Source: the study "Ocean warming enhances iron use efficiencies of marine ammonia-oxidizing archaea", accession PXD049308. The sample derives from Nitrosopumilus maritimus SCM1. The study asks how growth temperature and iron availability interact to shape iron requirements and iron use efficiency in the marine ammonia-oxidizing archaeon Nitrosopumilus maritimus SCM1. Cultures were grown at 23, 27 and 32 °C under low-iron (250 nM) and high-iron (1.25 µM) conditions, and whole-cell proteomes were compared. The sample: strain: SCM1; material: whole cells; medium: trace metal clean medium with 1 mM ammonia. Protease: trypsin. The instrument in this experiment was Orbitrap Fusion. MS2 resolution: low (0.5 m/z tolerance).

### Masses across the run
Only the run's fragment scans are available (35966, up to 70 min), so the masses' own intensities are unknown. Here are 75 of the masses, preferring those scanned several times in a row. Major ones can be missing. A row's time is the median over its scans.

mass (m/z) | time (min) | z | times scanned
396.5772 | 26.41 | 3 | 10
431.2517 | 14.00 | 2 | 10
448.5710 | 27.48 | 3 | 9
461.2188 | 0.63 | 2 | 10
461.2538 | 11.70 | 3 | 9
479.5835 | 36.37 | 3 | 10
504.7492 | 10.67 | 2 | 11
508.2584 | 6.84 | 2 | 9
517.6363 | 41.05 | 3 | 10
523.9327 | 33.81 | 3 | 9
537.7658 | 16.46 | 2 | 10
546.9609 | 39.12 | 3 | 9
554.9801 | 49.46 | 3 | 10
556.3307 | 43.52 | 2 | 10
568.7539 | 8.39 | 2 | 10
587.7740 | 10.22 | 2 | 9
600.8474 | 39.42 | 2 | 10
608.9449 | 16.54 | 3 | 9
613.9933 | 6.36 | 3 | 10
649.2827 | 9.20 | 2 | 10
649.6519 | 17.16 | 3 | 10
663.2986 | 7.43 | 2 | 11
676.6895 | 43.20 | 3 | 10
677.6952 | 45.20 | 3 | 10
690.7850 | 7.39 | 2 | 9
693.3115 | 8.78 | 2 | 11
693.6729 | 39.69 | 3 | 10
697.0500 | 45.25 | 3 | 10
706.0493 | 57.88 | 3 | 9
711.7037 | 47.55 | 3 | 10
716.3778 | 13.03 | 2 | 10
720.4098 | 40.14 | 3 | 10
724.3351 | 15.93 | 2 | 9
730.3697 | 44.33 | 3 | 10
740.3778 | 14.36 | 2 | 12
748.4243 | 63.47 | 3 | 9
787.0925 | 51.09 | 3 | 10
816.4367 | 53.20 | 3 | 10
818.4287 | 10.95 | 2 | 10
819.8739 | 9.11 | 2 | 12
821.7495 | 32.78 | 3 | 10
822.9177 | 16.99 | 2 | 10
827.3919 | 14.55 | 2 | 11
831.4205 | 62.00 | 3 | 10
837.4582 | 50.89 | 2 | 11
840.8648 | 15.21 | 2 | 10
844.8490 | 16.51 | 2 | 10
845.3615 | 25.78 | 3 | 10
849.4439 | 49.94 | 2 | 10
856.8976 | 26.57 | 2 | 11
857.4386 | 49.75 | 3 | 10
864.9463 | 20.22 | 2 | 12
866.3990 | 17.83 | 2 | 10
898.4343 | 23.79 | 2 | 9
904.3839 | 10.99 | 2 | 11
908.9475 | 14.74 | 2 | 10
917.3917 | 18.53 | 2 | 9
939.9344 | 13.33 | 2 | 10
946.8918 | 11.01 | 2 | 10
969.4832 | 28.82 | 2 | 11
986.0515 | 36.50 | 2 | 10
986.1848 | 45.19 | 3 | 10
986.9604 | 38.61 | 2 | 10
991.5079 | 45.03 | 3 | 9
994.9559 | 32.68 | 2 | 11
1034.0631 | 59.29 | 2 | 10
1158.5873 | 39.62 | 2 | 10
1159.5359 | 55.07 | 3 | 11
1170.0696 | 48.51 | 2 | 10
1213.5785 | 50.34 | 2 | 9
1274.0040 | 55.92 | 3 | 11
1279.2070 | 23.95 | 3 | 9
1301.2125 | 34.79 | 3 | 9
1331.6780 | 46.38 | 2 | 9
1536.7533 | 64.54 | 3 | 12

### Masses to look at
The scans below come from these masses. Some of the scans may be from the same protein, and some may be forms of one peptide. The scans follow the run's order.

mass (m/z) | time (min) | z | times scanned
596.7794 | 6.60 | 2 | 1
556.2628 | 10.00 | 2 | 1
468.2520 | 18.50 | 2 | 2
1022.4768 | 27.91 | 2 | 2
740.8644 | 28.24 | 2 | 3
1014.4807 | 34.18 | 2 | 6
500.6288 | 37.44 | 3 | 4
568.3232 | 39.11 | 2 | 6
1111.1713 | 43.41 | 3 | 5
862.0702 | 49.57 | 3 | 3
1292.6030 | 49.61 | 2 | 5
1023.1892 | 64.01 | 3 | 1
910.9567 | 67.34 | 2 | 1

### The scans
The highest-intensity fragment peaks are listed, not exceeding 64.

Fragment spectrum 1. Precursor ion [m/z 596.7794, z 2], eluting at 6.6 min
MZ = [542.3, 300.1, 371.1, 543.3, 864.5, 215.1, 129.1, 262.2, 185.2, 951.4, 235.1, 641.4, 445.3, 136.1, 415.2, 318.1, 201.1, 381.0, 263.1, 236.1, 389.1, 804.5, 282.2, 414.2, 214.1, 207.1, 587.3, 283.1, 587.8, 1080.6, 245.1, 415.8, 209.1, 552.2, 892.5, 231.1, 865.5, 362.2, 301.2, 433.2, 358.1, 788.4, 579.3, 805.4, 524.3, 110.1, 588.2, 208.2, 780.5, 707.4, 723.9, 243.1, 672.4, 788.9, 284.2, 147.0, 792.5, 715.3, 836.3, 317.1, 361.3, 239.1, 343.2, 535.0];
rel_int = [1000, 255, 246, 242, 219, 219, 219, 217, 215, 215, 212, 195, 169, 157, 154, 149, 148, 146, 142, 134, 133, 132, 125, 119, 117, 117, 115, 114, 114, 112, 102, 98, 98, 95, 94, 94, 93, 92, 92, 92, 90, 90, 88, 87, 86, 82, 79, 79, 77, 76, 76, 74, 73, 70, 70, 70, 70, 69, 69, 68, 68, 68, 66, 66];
Sequence: DDSAYVPPNSK
Confidence in the match: very strong
Next best: none
Fragment assignments:
129.1  y1-H2O
136.1  Y immonium
147.0  y1
231.1  b2
300.1  b3-H2O
318.1  b3
371.1  b4-H2O
389.1  b4
445.3  y4
524.3  y5-H2O
542.3  y5
543.3  y5 M+1
552.2  b5
587.8  p-H2O++
641.4  y6
804.5  y7
805.4  y7 M+1

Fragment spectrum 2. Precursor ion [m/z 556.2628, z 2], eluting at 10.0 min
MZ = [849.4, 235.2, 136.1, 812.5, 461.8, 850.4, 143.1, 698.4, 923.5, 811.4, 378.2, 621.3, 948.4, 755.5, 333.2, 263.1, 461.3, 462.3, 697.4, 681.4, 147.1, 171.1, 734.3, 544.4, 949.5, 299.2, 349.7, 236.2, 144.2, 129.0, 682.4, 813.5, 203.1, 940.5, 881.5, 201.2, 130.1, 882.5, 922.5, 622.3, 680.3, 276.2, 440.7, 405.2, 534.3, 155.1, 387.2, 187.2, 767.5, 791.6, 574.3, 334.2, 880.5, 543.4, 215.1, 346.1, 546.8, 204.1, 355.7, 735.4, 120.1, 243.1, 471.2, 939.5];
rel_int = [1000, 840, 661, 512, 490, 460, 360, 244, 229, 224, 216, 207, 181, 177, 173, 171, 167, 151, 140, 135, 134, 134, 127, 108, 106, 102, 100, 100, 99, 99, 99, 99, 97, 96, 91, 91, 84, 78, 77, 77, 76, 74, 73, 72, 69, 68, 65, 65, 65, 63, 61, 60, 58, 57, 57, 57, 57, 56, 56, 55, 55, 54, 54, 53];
Sequence: YVDISEEEK
Confidence in the match: very strong
Next best: none
Fragment assignments:
129.0  y1-H2O
147.1  y1
235.2  a2
263.1  b2
276.2  y2
378.2  b3
387.2  y3-H2O
405.2  y3
534.3  y4
621.3  y5
622.3  y5 M+1
734.3  y6
735.4  y6 M+1
849.4  y7
850.4  y7 M+1
948.4  y8
949.5  y8 M+1

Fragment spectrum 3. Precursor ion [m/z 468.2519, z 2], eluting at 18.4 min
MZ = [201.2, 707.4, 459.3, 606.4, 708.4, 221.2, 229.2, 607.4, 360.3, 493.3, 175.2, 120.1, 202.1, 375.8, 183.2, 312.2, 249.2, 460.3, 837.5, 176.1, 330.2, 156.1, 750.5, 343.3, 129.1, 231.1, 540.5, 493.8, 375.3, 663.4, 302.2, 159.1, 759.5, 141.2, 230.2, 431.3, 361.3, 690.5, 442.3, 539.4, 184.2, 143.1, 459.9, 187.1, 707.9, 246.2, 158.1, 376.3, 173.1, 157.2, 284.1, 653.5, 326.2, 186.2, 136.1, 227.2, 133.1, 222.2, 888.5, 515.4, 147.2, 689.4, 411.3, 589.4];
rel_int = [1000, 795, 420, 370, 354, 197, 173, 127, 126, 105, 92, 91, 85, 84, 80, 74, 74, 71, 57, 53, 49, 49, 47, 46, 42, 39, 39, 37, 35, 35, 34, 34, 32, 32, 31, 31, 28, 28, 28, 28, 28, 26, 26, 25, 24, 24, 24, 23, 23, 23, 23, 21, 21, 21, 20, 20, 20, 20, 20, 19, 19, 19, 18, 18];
Sequence: DITFVNAR
Confidence in the match: very strong
Next best: none
Fragment assignments:
120.1  F immonium
158.1  y1-NH3
175.2  y1
201.2  a2
229.2  b2
246.2  y2
302.2  a3
312.2  b3-H2O
330.2  b3
343.3  y3-NH3
360.3  y3
361.3  y3 M+1
442.3  y4-NH3
589.4  y5-NH3
606.4  y5
607.4  y5 M+1
689.4  y6-H2O
707.4  y6

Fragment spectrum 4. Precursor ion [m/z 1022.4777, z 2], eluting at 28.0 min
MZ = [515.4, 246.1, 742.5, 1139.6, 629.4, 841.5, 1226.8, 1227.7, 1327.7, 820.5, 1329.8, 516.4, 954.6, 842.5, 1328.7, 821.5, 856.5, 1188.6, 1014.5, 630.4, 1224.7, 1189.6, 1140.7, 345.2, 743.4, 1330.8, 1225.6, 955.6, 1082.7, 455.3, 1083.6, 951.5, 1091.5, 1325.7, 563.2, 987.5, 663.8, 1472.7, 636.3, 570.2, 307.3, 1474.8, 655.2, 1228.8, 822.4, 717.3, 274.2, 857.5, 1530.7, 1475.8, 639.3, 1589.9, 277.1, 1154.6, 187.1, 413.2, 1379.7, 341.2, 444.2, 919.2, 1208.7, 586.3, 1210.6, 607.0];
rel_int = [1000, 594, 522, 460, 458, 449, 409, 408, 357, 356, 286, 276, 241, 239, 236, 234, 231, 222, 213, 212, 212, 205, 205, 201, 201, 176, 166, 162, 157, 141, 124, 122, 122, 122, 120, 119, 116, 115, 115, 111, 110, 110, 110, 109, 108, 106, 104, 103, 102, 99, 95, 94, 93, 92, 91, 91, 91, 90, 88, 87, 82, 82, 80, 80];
Sequence: YSGM(+15.99)DFTSGQIVLNPGDAR
Confidence in the match: very strong
Next best: none
Fragment assignments:
246.1  y2
455.3  b4
515.4  y5
516.4  y5 M+1
570.2  b5
629.4  y6
630.4  y6 M+1
717.3  b6
742.5  y7
743.4  y7 M+1
841.5  y8
842.5  y8 M+1
954.6  y9
955.6  y9 M+1
1082.7  y10
1083.6  y10 M+1
1139.6  y11
1140.7  y11 M+1
1208.7  y12-H2O
1226.8  y12
1327.7  y13
1328.7  y13 M+1
1474.8  y14
1475.8  y14 M+1
1589.9  y15

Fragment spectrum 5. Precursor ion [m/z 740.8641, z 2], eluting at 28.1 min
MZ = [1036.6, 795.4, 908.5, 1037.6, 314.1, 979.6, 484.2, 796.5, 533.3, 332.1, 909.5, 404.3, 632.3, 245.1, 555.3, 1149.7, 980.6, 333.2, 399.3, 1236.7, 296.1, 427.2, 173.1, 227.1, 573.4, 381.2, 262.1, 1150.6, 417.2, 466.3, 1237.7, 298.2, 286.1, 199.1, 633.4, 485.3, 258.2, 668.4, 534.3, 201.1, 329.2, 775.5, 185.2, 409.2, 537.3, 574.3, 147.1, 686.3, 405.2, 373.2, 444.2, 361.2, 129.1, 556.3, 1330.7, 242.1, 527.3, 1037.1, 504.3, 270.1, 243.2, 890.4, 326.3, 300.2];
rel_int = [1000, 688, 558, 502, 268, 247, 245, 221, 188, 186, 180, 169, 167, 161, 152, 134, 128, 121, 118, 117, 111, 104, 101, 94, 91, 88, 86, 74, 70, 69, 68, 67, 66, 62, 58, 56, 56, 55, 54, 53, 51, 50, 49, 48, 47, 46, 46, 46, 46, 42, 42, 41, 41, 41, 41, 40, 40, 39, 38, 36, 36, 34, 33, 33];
Sequence: EDSLGAIYVEAADK
Confidence in the match: very strong
Next best: none
Fragment assignments:
129.1  y1-H2O
147.1  y1
227.1  b2-H2O
245.1  b2
262.1  y2
314.1  b3-H2O
332.1  b3
333.2  y3
404.3  y4
405.2  y4 M+1
417.2  a4
427.2  b4-H2O
484.2  b5-H2O
533.3  y5
534.3  y5 M+1
555.3  b6-H2O
573.4  b6
574.3  b6 M+1
632.3  y6
633.4  y6 M+1
668.4  b7-H2O
686.3  b7
795.4  y7
796.5  y7 M+1
908.5  y8
909.5  y8 M+1
979.6  y9
980.6  y9 M+1
1036.6  y10
1149.7  y11
1150.6  y11 M+1
1236.7  y12
1237.7  y12 M+1

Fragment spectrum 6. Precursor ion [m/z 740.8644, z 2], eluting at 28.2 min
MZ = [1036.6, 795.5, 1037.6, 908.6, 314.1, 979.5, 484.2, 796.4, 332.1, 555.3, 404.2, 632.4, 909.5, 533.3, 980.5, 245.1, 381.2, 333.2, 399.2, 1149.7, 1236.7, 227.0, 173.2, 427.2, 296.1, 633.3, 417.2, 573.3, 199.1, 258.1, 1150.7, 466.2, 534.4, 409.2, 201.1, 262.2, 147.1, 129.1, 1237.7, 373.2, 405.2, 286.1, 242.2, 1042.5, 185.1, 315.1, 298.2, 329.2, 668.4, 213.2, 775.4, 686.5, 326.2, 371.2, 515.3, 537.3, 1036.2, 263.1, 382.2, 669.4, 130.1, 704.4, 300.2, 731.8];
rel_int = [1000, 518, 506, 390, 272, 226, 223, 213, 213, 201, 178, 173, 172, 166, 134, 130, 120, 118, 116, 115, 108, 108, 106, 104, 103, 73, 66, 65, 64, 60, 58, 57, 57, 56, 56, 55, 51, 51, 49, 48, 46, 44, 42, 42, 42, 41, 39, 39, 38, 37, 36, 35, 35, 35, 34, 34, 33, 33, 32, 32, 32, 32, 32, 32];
Same precursor as scan 5 and at about the same time. The peaks in common include that scan's y5, y6, y7, y8, y9, y10, y11 and y12.
Sequence: EDSLGAIYVEAADK
Confidence in the match: very strong
Next best: none
Fragment assignments:
129.1  y1-H2O
147.1  y1
227.0  b2-H2O
245.1  b2
262.2  y2
314.1  b3-H2O
332.1  b3
333.2  y3
404.2  y4
405.2  y4 M+1
417.2  a4
427.2  b4-H2O
484.2  b5-H2O
515.3  y5-H2O
533.3  y5
534.4  y5 M+1
555.3  b6-H2O
573.3  b6
632.4  y6
633.3  y6 M+1
668.4  b7-H2O
686.5  b7
795.5  y7
796.4  y7 M+1
908.6  y8
909.5  y8 M+1
979.5  y9
980.5  y9 M+1
1036.6  y10
1037.6  y10 M+1
1149.7  y11
1150.7  y11 M+1
1236.7  y12
1237.7  y12 M+1

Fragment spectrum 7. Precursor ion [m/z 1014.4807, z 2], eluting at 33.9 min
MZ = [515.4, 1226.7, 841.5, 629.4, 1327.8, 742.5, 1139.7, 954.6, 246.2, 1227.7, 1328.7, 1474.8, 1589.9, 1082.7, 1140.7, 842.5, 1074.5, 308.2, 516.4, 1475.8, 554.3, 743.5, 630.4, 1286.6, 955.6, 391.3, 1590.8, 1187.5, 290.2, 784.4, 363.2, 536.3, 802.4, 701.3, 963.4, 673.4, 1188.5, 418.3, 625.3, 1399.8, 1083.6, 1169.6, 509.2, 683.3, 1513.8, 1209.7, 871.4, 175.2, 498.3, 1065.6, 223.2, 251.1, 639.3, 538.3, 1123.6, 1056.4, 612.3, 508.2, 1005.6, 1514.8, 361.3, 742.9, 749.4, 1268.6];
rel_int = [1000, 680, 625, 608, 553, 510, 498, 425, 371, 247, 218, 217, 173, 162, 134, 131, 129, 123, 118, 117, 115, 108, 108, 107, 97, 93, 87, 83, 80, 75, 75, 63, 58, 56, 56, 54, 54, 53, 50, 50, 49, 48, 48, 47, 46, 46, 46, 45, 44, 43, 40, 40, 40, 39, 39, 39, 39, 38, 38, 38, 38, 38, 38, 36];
Against scan 4, this peptide measures about 15.99 Da lighter. The peaks in common include scan 4's y8, y9, y10, y11, y12, y13, y14 and y15. Moved by the same mass: scan 4's b5 to 554.3, b6 to 701.3.
Sequence: YSGMDFTSGQIVLNPGDAR
Confidence in the match: very strong
Next best: none
Fragment assignments:
175.2  y1
223.2  a2
246.2  y2
251.1  b2
290.2  b3-H2O
308.2  b3
361.3  y3
418.3  y4
498.3  y5-NH3
515.4  y5
516.4  y5 M+1
536.3  b5-H2O
554.3  b5
612.3  y6-NH3
629.4  y6
630.4  y6 M+1
673.4  a6
683.3  b6-H2O
701.3  b6
742.5  y7
784.4  b7-H2O
802.4  b7
841.5  y8
842.5  y8 M+1
871.4  b8-H2O
954.6  y9
955.6  y9 M+1
1005.6  p-H2O++
1056.4  b10-H2O
1065.6  y10-NH3
1074.5  b10
1082.7  y10
1083.6  y10 M+1
1139.7  y11
1140.7  y11 M+1
1169.6  b11-H2O
1187.5  b11
1188.5  b11 M+1
1209.7  y12-NH3
1226.7  y12
1227.7  y12 M+1
1268.6  b12-H2O
1286.6  b12
1327.8  y13
1328.7  y13 M+1
1399.8  b13
1474.8  y14
1475.8  y14 M+1
1513.8  b14
1514.8  b14 M+1
1589.9  y15
1590.8  y15 M+1

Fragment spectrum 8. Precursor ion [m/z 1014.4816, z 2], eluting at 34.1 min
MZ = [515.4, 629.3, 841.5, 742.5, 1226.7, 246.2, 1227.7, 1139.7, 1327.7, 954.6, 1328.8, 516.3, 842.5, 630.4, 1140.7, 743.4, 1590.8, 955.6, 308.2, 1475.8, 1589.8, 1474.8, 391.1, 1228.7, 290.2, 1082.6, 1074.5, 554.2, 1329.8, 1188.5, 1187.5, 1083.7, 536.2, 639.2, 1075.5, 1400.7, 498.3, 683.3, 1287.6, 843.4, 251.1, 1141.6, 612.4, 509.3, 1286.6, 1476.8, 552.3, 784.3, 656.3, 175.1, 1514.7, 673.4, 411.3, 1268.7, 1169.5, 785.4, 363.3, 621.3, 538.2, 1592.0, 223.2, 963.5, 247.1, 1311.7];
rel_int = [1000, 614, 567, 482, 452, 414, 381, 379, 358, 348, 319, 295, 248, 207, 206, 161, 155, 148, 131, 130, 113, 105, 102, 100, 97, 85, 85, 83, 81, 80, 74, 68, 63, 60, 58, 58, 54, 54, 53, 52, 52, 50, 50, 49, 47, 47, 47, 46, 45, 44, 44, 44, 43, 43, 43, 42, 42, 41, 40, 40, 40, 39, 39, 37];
The same precursor as scan 7 and at about the same time. Shared peaks include scan 7's y8, y9, y10, y11, y12, y13, y14 and y15.
Sequence: YSGMDFTSGQIVLNPGDAR
Confidence in the match: very strong
Next best: none
Fragment assignments:
175.1  y1
223.2  a2
246.2  y2
251.1  b2
290.2  b3-H2O
308.2  b3
411.3  a4
498.3  y5-NH3
515.4  y5
516.3  y5 M+1
536.2  b5-H2O
554.2  b5
612.4  y6-NH3
629.3  y6
630.4  y6 M+1
673.4  a6
683.3  b6-H2O
742.5  y7
743.4  y7 M+1
784.3  b7-H2O
841.5  y8
842.5  y8 M+1
954.6  y9
955.6  y9 M+1
1074.5  b10
1075.5  b10 M+1
1082.6  y10
1083.7  y10 M+1
1139.7  y11
1140.7  y11 M+1
1169.5  b11-H2O
1187.5  b11
1226.7  y12
1227.7  y12 M+1
1268.7  b12-H2O
1286.6  b12
1327.7  y13
1328.8  y13 M+1
1474.8  y14
1589.8  y15

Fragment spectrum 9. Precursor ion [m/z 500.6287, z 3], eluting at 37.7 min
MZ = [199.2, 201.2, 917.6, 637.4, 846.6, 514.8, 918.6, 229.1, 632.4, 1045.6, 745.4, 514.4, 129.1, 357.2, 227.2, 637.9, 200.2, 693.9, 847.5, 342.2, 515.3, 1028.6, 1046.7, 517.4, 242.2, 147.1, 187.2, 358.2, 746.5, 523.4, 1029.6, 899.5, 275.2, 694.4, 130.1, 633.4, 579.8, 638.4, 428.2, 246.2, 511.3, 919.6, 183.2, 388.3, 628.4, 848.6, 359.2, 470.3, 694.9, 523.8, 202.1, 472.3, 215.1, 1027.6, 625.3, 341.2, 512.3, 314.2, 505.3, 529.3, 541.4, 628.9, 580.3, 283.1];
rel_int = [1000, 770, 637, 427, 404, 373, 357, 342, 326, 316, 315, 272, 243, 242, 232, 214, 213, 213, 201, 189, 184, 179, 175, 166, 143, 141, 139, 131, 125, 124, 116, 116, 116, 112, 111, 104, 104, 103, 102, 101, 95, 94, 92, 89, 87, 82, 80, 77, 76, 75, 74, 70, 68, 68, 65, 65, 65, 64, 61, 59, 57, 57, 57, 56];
Sequence: IIDIQATIDELKK
Confidence in the match: very strong
Next best: none
Fragment assignments:
129.1  y1-H2O
147.1  y1
199.2  a2
227.2  b2
275.2  y2
314.2  a3
342.2  b3
388.3  y3
514.4  y9-H2O++
517.4  y4
523.4  y9++
579.8  y10++
628.4  y11-H2O++
632.4  y5
633.4  y5 M+1
637.4  y11++
693.9  y12++
745.4  y6
746.5  y6 M+1
846.6  y7
847.5  y7 M+1
917.6  y8
918.6  y8 M+1
1027.6  y9-H2O
1028.6  y9-NH3
1029.6  y9-NH3 M+1
1045.6  y9
1046.7  y9 M+1

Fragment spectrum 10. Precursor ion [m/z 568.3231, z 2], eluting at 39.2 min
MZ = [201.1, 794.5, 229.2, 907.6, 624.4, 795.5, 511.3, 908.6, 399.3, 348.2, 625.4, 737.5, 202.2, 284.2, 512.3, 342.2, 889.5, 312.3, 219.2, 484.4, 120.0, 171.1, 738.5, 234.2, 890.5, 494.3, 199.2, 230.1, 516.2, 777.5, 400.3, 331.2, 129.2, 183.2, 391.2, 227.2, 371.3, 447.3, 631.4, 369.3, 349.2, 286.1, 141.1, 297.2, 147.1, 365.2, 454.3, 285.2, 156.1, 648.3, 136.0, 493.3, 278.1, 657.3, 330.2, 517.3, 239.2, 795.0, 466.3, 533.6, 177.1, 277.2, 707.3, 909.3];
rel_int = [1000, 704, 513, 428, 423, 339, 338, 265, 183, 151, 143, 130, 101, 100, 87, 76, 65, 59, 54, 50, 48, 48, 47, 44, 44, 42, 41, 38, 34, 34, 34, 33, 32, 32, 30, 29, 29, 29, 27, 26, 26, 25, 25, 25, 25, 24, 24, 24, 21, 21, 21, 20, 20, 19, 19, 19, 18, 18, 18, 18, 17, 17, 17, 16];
Sequence: DILGIIYNSK
Confidence in the match: very strong
Next best: none
Fragment assignments:
129.2  y1-H2O
136.0  Y immonium
147.1  y1
201.1  a2
229.2  b2
234.2  y2
331.2  y3-NH3
342.2  b3
348.2  y3
369.3  y6++
371.3  a4
399.3  b4
400.3  b4 M+1
454.3  y8++
484.4  a5
493.3  y4-H2O
511.3  y4
624.4  y5
737.5  y6
738.5  y6 M+1
777.5  y7-NH3
794.5  y7
889.5  y8-H2O
907.6  y8
908.6  y8 M+1

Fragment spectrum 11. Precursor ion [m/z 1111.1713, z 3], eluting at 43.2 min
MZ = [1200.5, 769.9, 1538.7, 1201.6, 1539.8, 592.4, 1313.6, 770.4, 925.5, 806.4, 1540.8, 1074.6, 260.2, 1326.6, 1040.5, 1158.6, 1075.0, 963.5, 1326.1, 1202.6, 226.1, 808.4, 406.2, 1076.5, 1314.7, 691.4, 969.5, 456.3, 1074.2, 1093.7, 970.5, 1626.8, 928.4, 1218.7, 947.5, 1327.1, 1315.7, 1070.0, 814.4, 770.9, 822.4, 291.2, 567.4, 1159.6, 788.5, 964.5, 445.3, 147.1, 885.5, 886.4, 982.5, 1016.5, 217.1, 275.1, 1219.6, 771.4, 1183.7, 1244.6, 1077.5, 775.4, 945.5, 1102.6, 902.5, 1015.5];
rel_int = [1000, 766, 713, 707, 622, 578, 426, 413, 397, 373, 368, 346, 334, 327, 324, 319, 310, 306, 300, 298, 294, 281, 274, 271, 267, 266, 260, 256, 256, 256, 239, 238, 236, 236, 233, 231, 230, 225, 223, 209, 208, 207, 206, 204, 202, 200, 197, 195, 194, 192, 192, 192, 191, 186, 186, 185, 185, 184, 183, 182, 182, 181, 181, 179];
Sequence: MLAENTSSEIAALNC(+57.02)TSPQIC(+57.02)AYDVWDGSK
Confidence in the match: very strong
Next best: none
Fragment assignments:
147.1  y1
217.1  y2-NH3 or a2
291.2  y3
406.2  y4
445.3  b4
592.4  y5
691.4  y6
769.9  y13++
806.4  y7
945.5  b9-H2O
963.5  b9
964.5  b9 M+1
969.5  y8
1040.5  y9
1076.5  b10
1077.5  b10 M+1
1200.5  y10
1201.6  y10 M+1
1218.7  b12
1219.6  b12 M+1
1313.6  y11
1538.7  y13
1539.8  y13 M+1

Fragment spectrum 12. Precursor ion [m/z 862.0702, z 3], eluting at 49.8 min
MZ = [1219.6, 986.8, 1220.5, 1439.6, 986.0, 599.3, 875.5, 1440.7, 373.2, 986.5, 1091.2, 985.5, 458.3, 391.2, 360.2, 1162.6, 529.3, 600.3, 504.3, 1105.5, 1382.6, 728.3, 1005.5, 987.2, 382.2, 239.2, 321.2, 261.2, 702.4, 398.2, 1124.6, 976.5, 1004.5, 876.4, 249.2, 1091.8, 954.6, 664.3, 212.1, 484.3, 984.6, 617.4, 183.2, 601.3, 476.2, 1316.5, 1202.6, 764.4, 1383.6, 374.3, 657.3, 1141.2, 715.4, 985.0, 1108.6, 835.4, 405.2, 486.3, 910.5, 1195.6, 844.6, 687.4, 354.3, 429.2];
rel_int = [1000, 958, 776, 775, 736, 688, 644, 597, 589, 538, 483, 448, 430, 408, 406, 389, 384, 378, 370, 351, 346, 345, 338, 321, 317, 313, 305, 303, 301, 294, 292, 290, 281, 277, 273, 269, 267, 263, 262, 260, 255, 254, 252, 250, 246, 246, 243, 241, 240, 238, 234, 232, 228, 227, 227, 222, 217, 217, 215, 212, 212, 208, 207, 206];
Sequence: EFNILFGPNIGYGGTEFEYDSSK
Confidence in the match: very strong
Next best: none
Fragment assignments:
249.2  a2
321.2  y3
373.2  b3-H2O
391.2  b3
486.3  b4-H2O
504.3  b4
599.3  y5
617.4  b5
728.3  y6
764.4  b6
875.5  y7
876.4  y7 M+1
984.6  y18++ or b18-H2O++
1004.5  y8
1105.5  y9
1162.6  y10
1202.6  b11
1219.6  y11 or b22++
1382.6  y12
1383.6  y12 M+1
1439.6  y13
1440.7  y13 M+1

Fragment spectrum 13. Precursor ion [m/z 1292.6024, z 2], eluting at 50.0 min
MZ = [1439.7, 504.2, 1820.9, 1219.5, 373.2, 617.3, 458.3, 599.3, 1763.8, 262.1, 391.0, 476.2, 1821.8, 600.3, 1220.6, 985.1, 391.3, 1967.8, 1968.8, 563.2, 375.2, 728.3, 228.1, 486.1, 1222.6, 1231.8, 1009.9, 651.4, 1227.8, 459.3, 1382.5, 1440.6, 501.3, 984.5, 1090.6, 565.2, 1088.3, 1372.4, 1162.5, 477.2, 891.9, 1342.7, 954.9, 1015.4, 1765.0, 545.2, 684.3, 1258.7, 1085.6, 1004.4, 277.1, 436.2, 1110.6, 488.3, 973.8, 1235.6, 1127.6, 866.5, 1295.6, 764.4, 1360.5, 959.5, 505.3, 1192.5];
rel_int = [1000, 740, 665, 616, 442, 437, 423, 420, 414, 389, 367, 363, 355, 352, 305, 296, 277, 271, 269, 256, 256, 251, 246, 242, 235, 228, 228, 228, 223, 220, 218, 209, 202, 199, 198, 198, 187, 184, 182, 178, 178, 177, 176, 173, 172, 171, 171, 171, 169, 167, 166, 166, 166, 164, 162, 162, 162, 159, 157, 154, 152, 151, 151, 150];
The same neutral mass as scan 12, in a different charge state and at about the same time. The peaks in common include scan 12's b5, b6, y5, y6, y8, y10, y12 and y13.
Sequence: EFNILFGPNIGYGGTEFEYDSSK
Confidence in the match: very strong
Next best: none
Fragment assignments:
277.1  b2
373.2  b3-H2O
391.0  b3
436.2  y4
476.2  a4
486.1  b4-H2O
504.2  b4
505.3  b4 M+1
599.3  y5
617.3  b5
728.3  y6
764.4  b6
984.5  y18++
1004.4  y8
1015.4  b9-NH3
1127.6  b10-H2O
1162.5  y10
1219.5  y11
1220.6  y11 M+1
1382.5  y12
1439.7  y13
1440.6  y13 M+1
1763.8  y16
1765.0  y16 M+1
1820.9  y17
1821.8  y17 M+1
1967.8  y18
1968.8  y18 M+1

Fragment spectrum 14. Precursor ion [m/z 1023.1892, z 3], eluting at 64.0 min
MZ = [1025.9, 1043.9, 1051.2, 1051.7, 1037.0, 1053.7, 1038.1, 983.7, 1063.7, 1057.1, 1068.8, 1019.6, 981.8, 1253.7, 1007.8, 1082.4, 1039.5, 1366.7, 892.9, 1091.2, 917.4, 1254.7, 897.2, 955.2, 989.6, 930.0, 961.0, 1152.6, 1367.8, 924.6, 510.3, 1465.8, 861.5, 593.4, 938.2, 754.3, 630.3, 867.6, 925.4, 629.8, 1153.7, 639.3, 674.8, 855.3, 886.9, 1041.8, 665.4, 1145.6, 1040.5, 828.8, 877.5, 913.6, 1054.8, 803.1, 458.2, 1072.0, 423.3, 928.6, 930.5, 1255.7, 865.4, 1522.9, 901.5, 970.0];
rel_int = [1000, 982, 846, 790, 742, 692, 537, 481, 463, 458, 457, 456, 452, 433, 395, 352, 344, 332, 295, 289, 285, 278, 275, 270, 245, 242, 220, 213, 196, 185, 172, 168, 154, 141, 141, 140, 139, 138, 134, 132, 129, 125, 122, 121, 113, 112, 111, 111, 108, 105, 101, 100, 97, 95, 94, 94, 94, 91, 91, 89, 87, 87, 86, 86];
Sequence: VTGEASANSLTNLAESGVLTLDWVESYLK
Confidence in the match: strong
Next best: none
Fragment assignments:
423.3  y3
458.2  b5
510.3  y4
639.3  y5
665.4  b14++
924.6  y7
925.4  y7 M+1
930.5  b10
1039.5  y8
1040.5  y8 M+1
1063.7  b22-H2O++
1145.6  b12
1152.6  y9
1153.7  y9 M+1
1253.7  y10
1254.7  y10 M+1
1366.7  y11
1367.8  y11 M+1
1465.8  y12
1522.9  y13

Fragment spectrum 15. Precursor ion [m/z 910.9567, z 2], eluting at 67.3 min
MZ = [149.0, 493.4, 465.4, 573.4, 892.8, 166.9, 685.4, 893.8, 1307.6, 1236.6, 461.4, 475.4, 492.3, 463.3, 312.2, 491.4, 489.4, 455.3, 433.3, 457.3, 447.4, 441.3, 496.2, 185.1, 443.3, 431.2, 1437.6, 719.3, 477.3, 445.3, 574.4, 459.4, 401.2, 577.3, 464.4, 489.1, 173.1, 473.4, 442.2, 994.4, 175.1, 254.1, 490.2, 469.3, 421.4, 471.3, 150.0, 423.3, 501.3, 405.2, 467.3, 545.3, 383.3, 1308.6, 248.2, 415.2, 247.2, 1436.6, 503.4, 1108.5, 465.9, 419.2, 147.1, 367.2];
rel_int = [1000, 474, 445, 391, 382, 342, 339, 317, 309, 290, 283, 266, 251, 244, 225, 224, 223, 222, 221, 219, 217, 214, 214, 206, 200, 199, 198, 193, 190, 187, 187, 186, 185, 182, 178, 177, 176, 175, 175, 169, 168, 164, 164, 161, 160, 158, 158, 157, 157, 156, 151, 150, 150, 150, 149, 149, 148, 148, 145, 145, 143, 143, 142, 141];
Sequence: LASLEAELEQC(+57.02)SEITK
Confidence in the match: very strong
Next best: none
Fragment assignments:
147.1  y1
166.9  b2-H2O
185.1  b2
248.2  y2
254.1  b3-H2O
367.2  b4-H2O
496.2  b5-H2O
577.3  y5
719.3  y6-H2O or y12++
994.4  y8
1236.6  y10
1307.6  y11
1308.6  y11 M+1
1436.6  y12

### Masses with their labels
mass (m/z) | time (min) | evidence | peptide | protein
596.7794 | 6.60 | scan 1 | DDSAYVPPNSK | Cupin 2 conserved barrel domain protein (A9A3I7)
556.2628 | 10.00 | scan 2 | YVDISEEEK | site-specific DNA-methyltransferase (adenine-specific) (A9A373)
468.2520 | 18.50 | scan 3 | DITFVNAR | Uncharacterized protein (A9A149)
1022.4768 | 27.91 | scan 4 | YSGM(+15.99)DFTSGQIVLNPGDAR | Peptidase (A9A3D7)
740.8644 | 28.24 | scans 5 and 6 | EDSLGAIYVEAADK | Uncharacterized protein (A9A149)
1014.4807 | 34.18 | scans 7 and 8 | YSGMDFTSGQIVLNPGDAR | Peptidase (A9A3D7)
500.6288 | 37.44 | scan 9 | IIDIQATIDELKK | site-specific DNA-methyltransferase (adenine-specific) (A9A373)
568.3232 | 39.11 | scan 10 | DILGIIYNSK | Uncharacterized protein (A9A149)
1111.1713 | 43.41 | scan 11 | MLAENTSSEIAALNC(+57.02)TSPQIC(+57.02)AYDVWDGSK | Peptidase (A9A3D7)
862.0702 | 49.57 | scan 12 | EFNILFGPNIGYGGTEFEYDSSK | Peptidase (A9A3D7)
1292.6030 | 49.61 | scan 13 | EFNILFGPNIGYGGTEFEYDSSK | Peptidase (A9A3D7)
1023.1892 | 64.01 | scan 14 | VTGEASANSLTNLAESGVLTLDWVESYLK | Uncharacterized protein (A9A149)
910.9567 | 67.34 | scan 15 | LASLEAELEQC(+57.02)SEITK | Peptidase (A9A3D7)

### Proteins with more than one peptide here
- Scans 2 and 9: 2 peptides of site-specific DNA-methyltransferase (adenine-specific) (Nmar_0606, A9A373). These scans cover residues 479-500 of its 523 residues.
- Scans 3, 5, 6, 10 and 14: 4 peptides of Uncharacterized protein (Nmar_0110, A9A149). These scans cover residues 41-54, 62-79 and 97-125 of its 137 residues.
- Scans 4, 7, 8, 11, 12, 13 and 15: 4 peptides of Peptidase (Nmar_0973, A9A3D7). These scans cover residues 130-145, 205-234 and 238-279 of its 299 residues.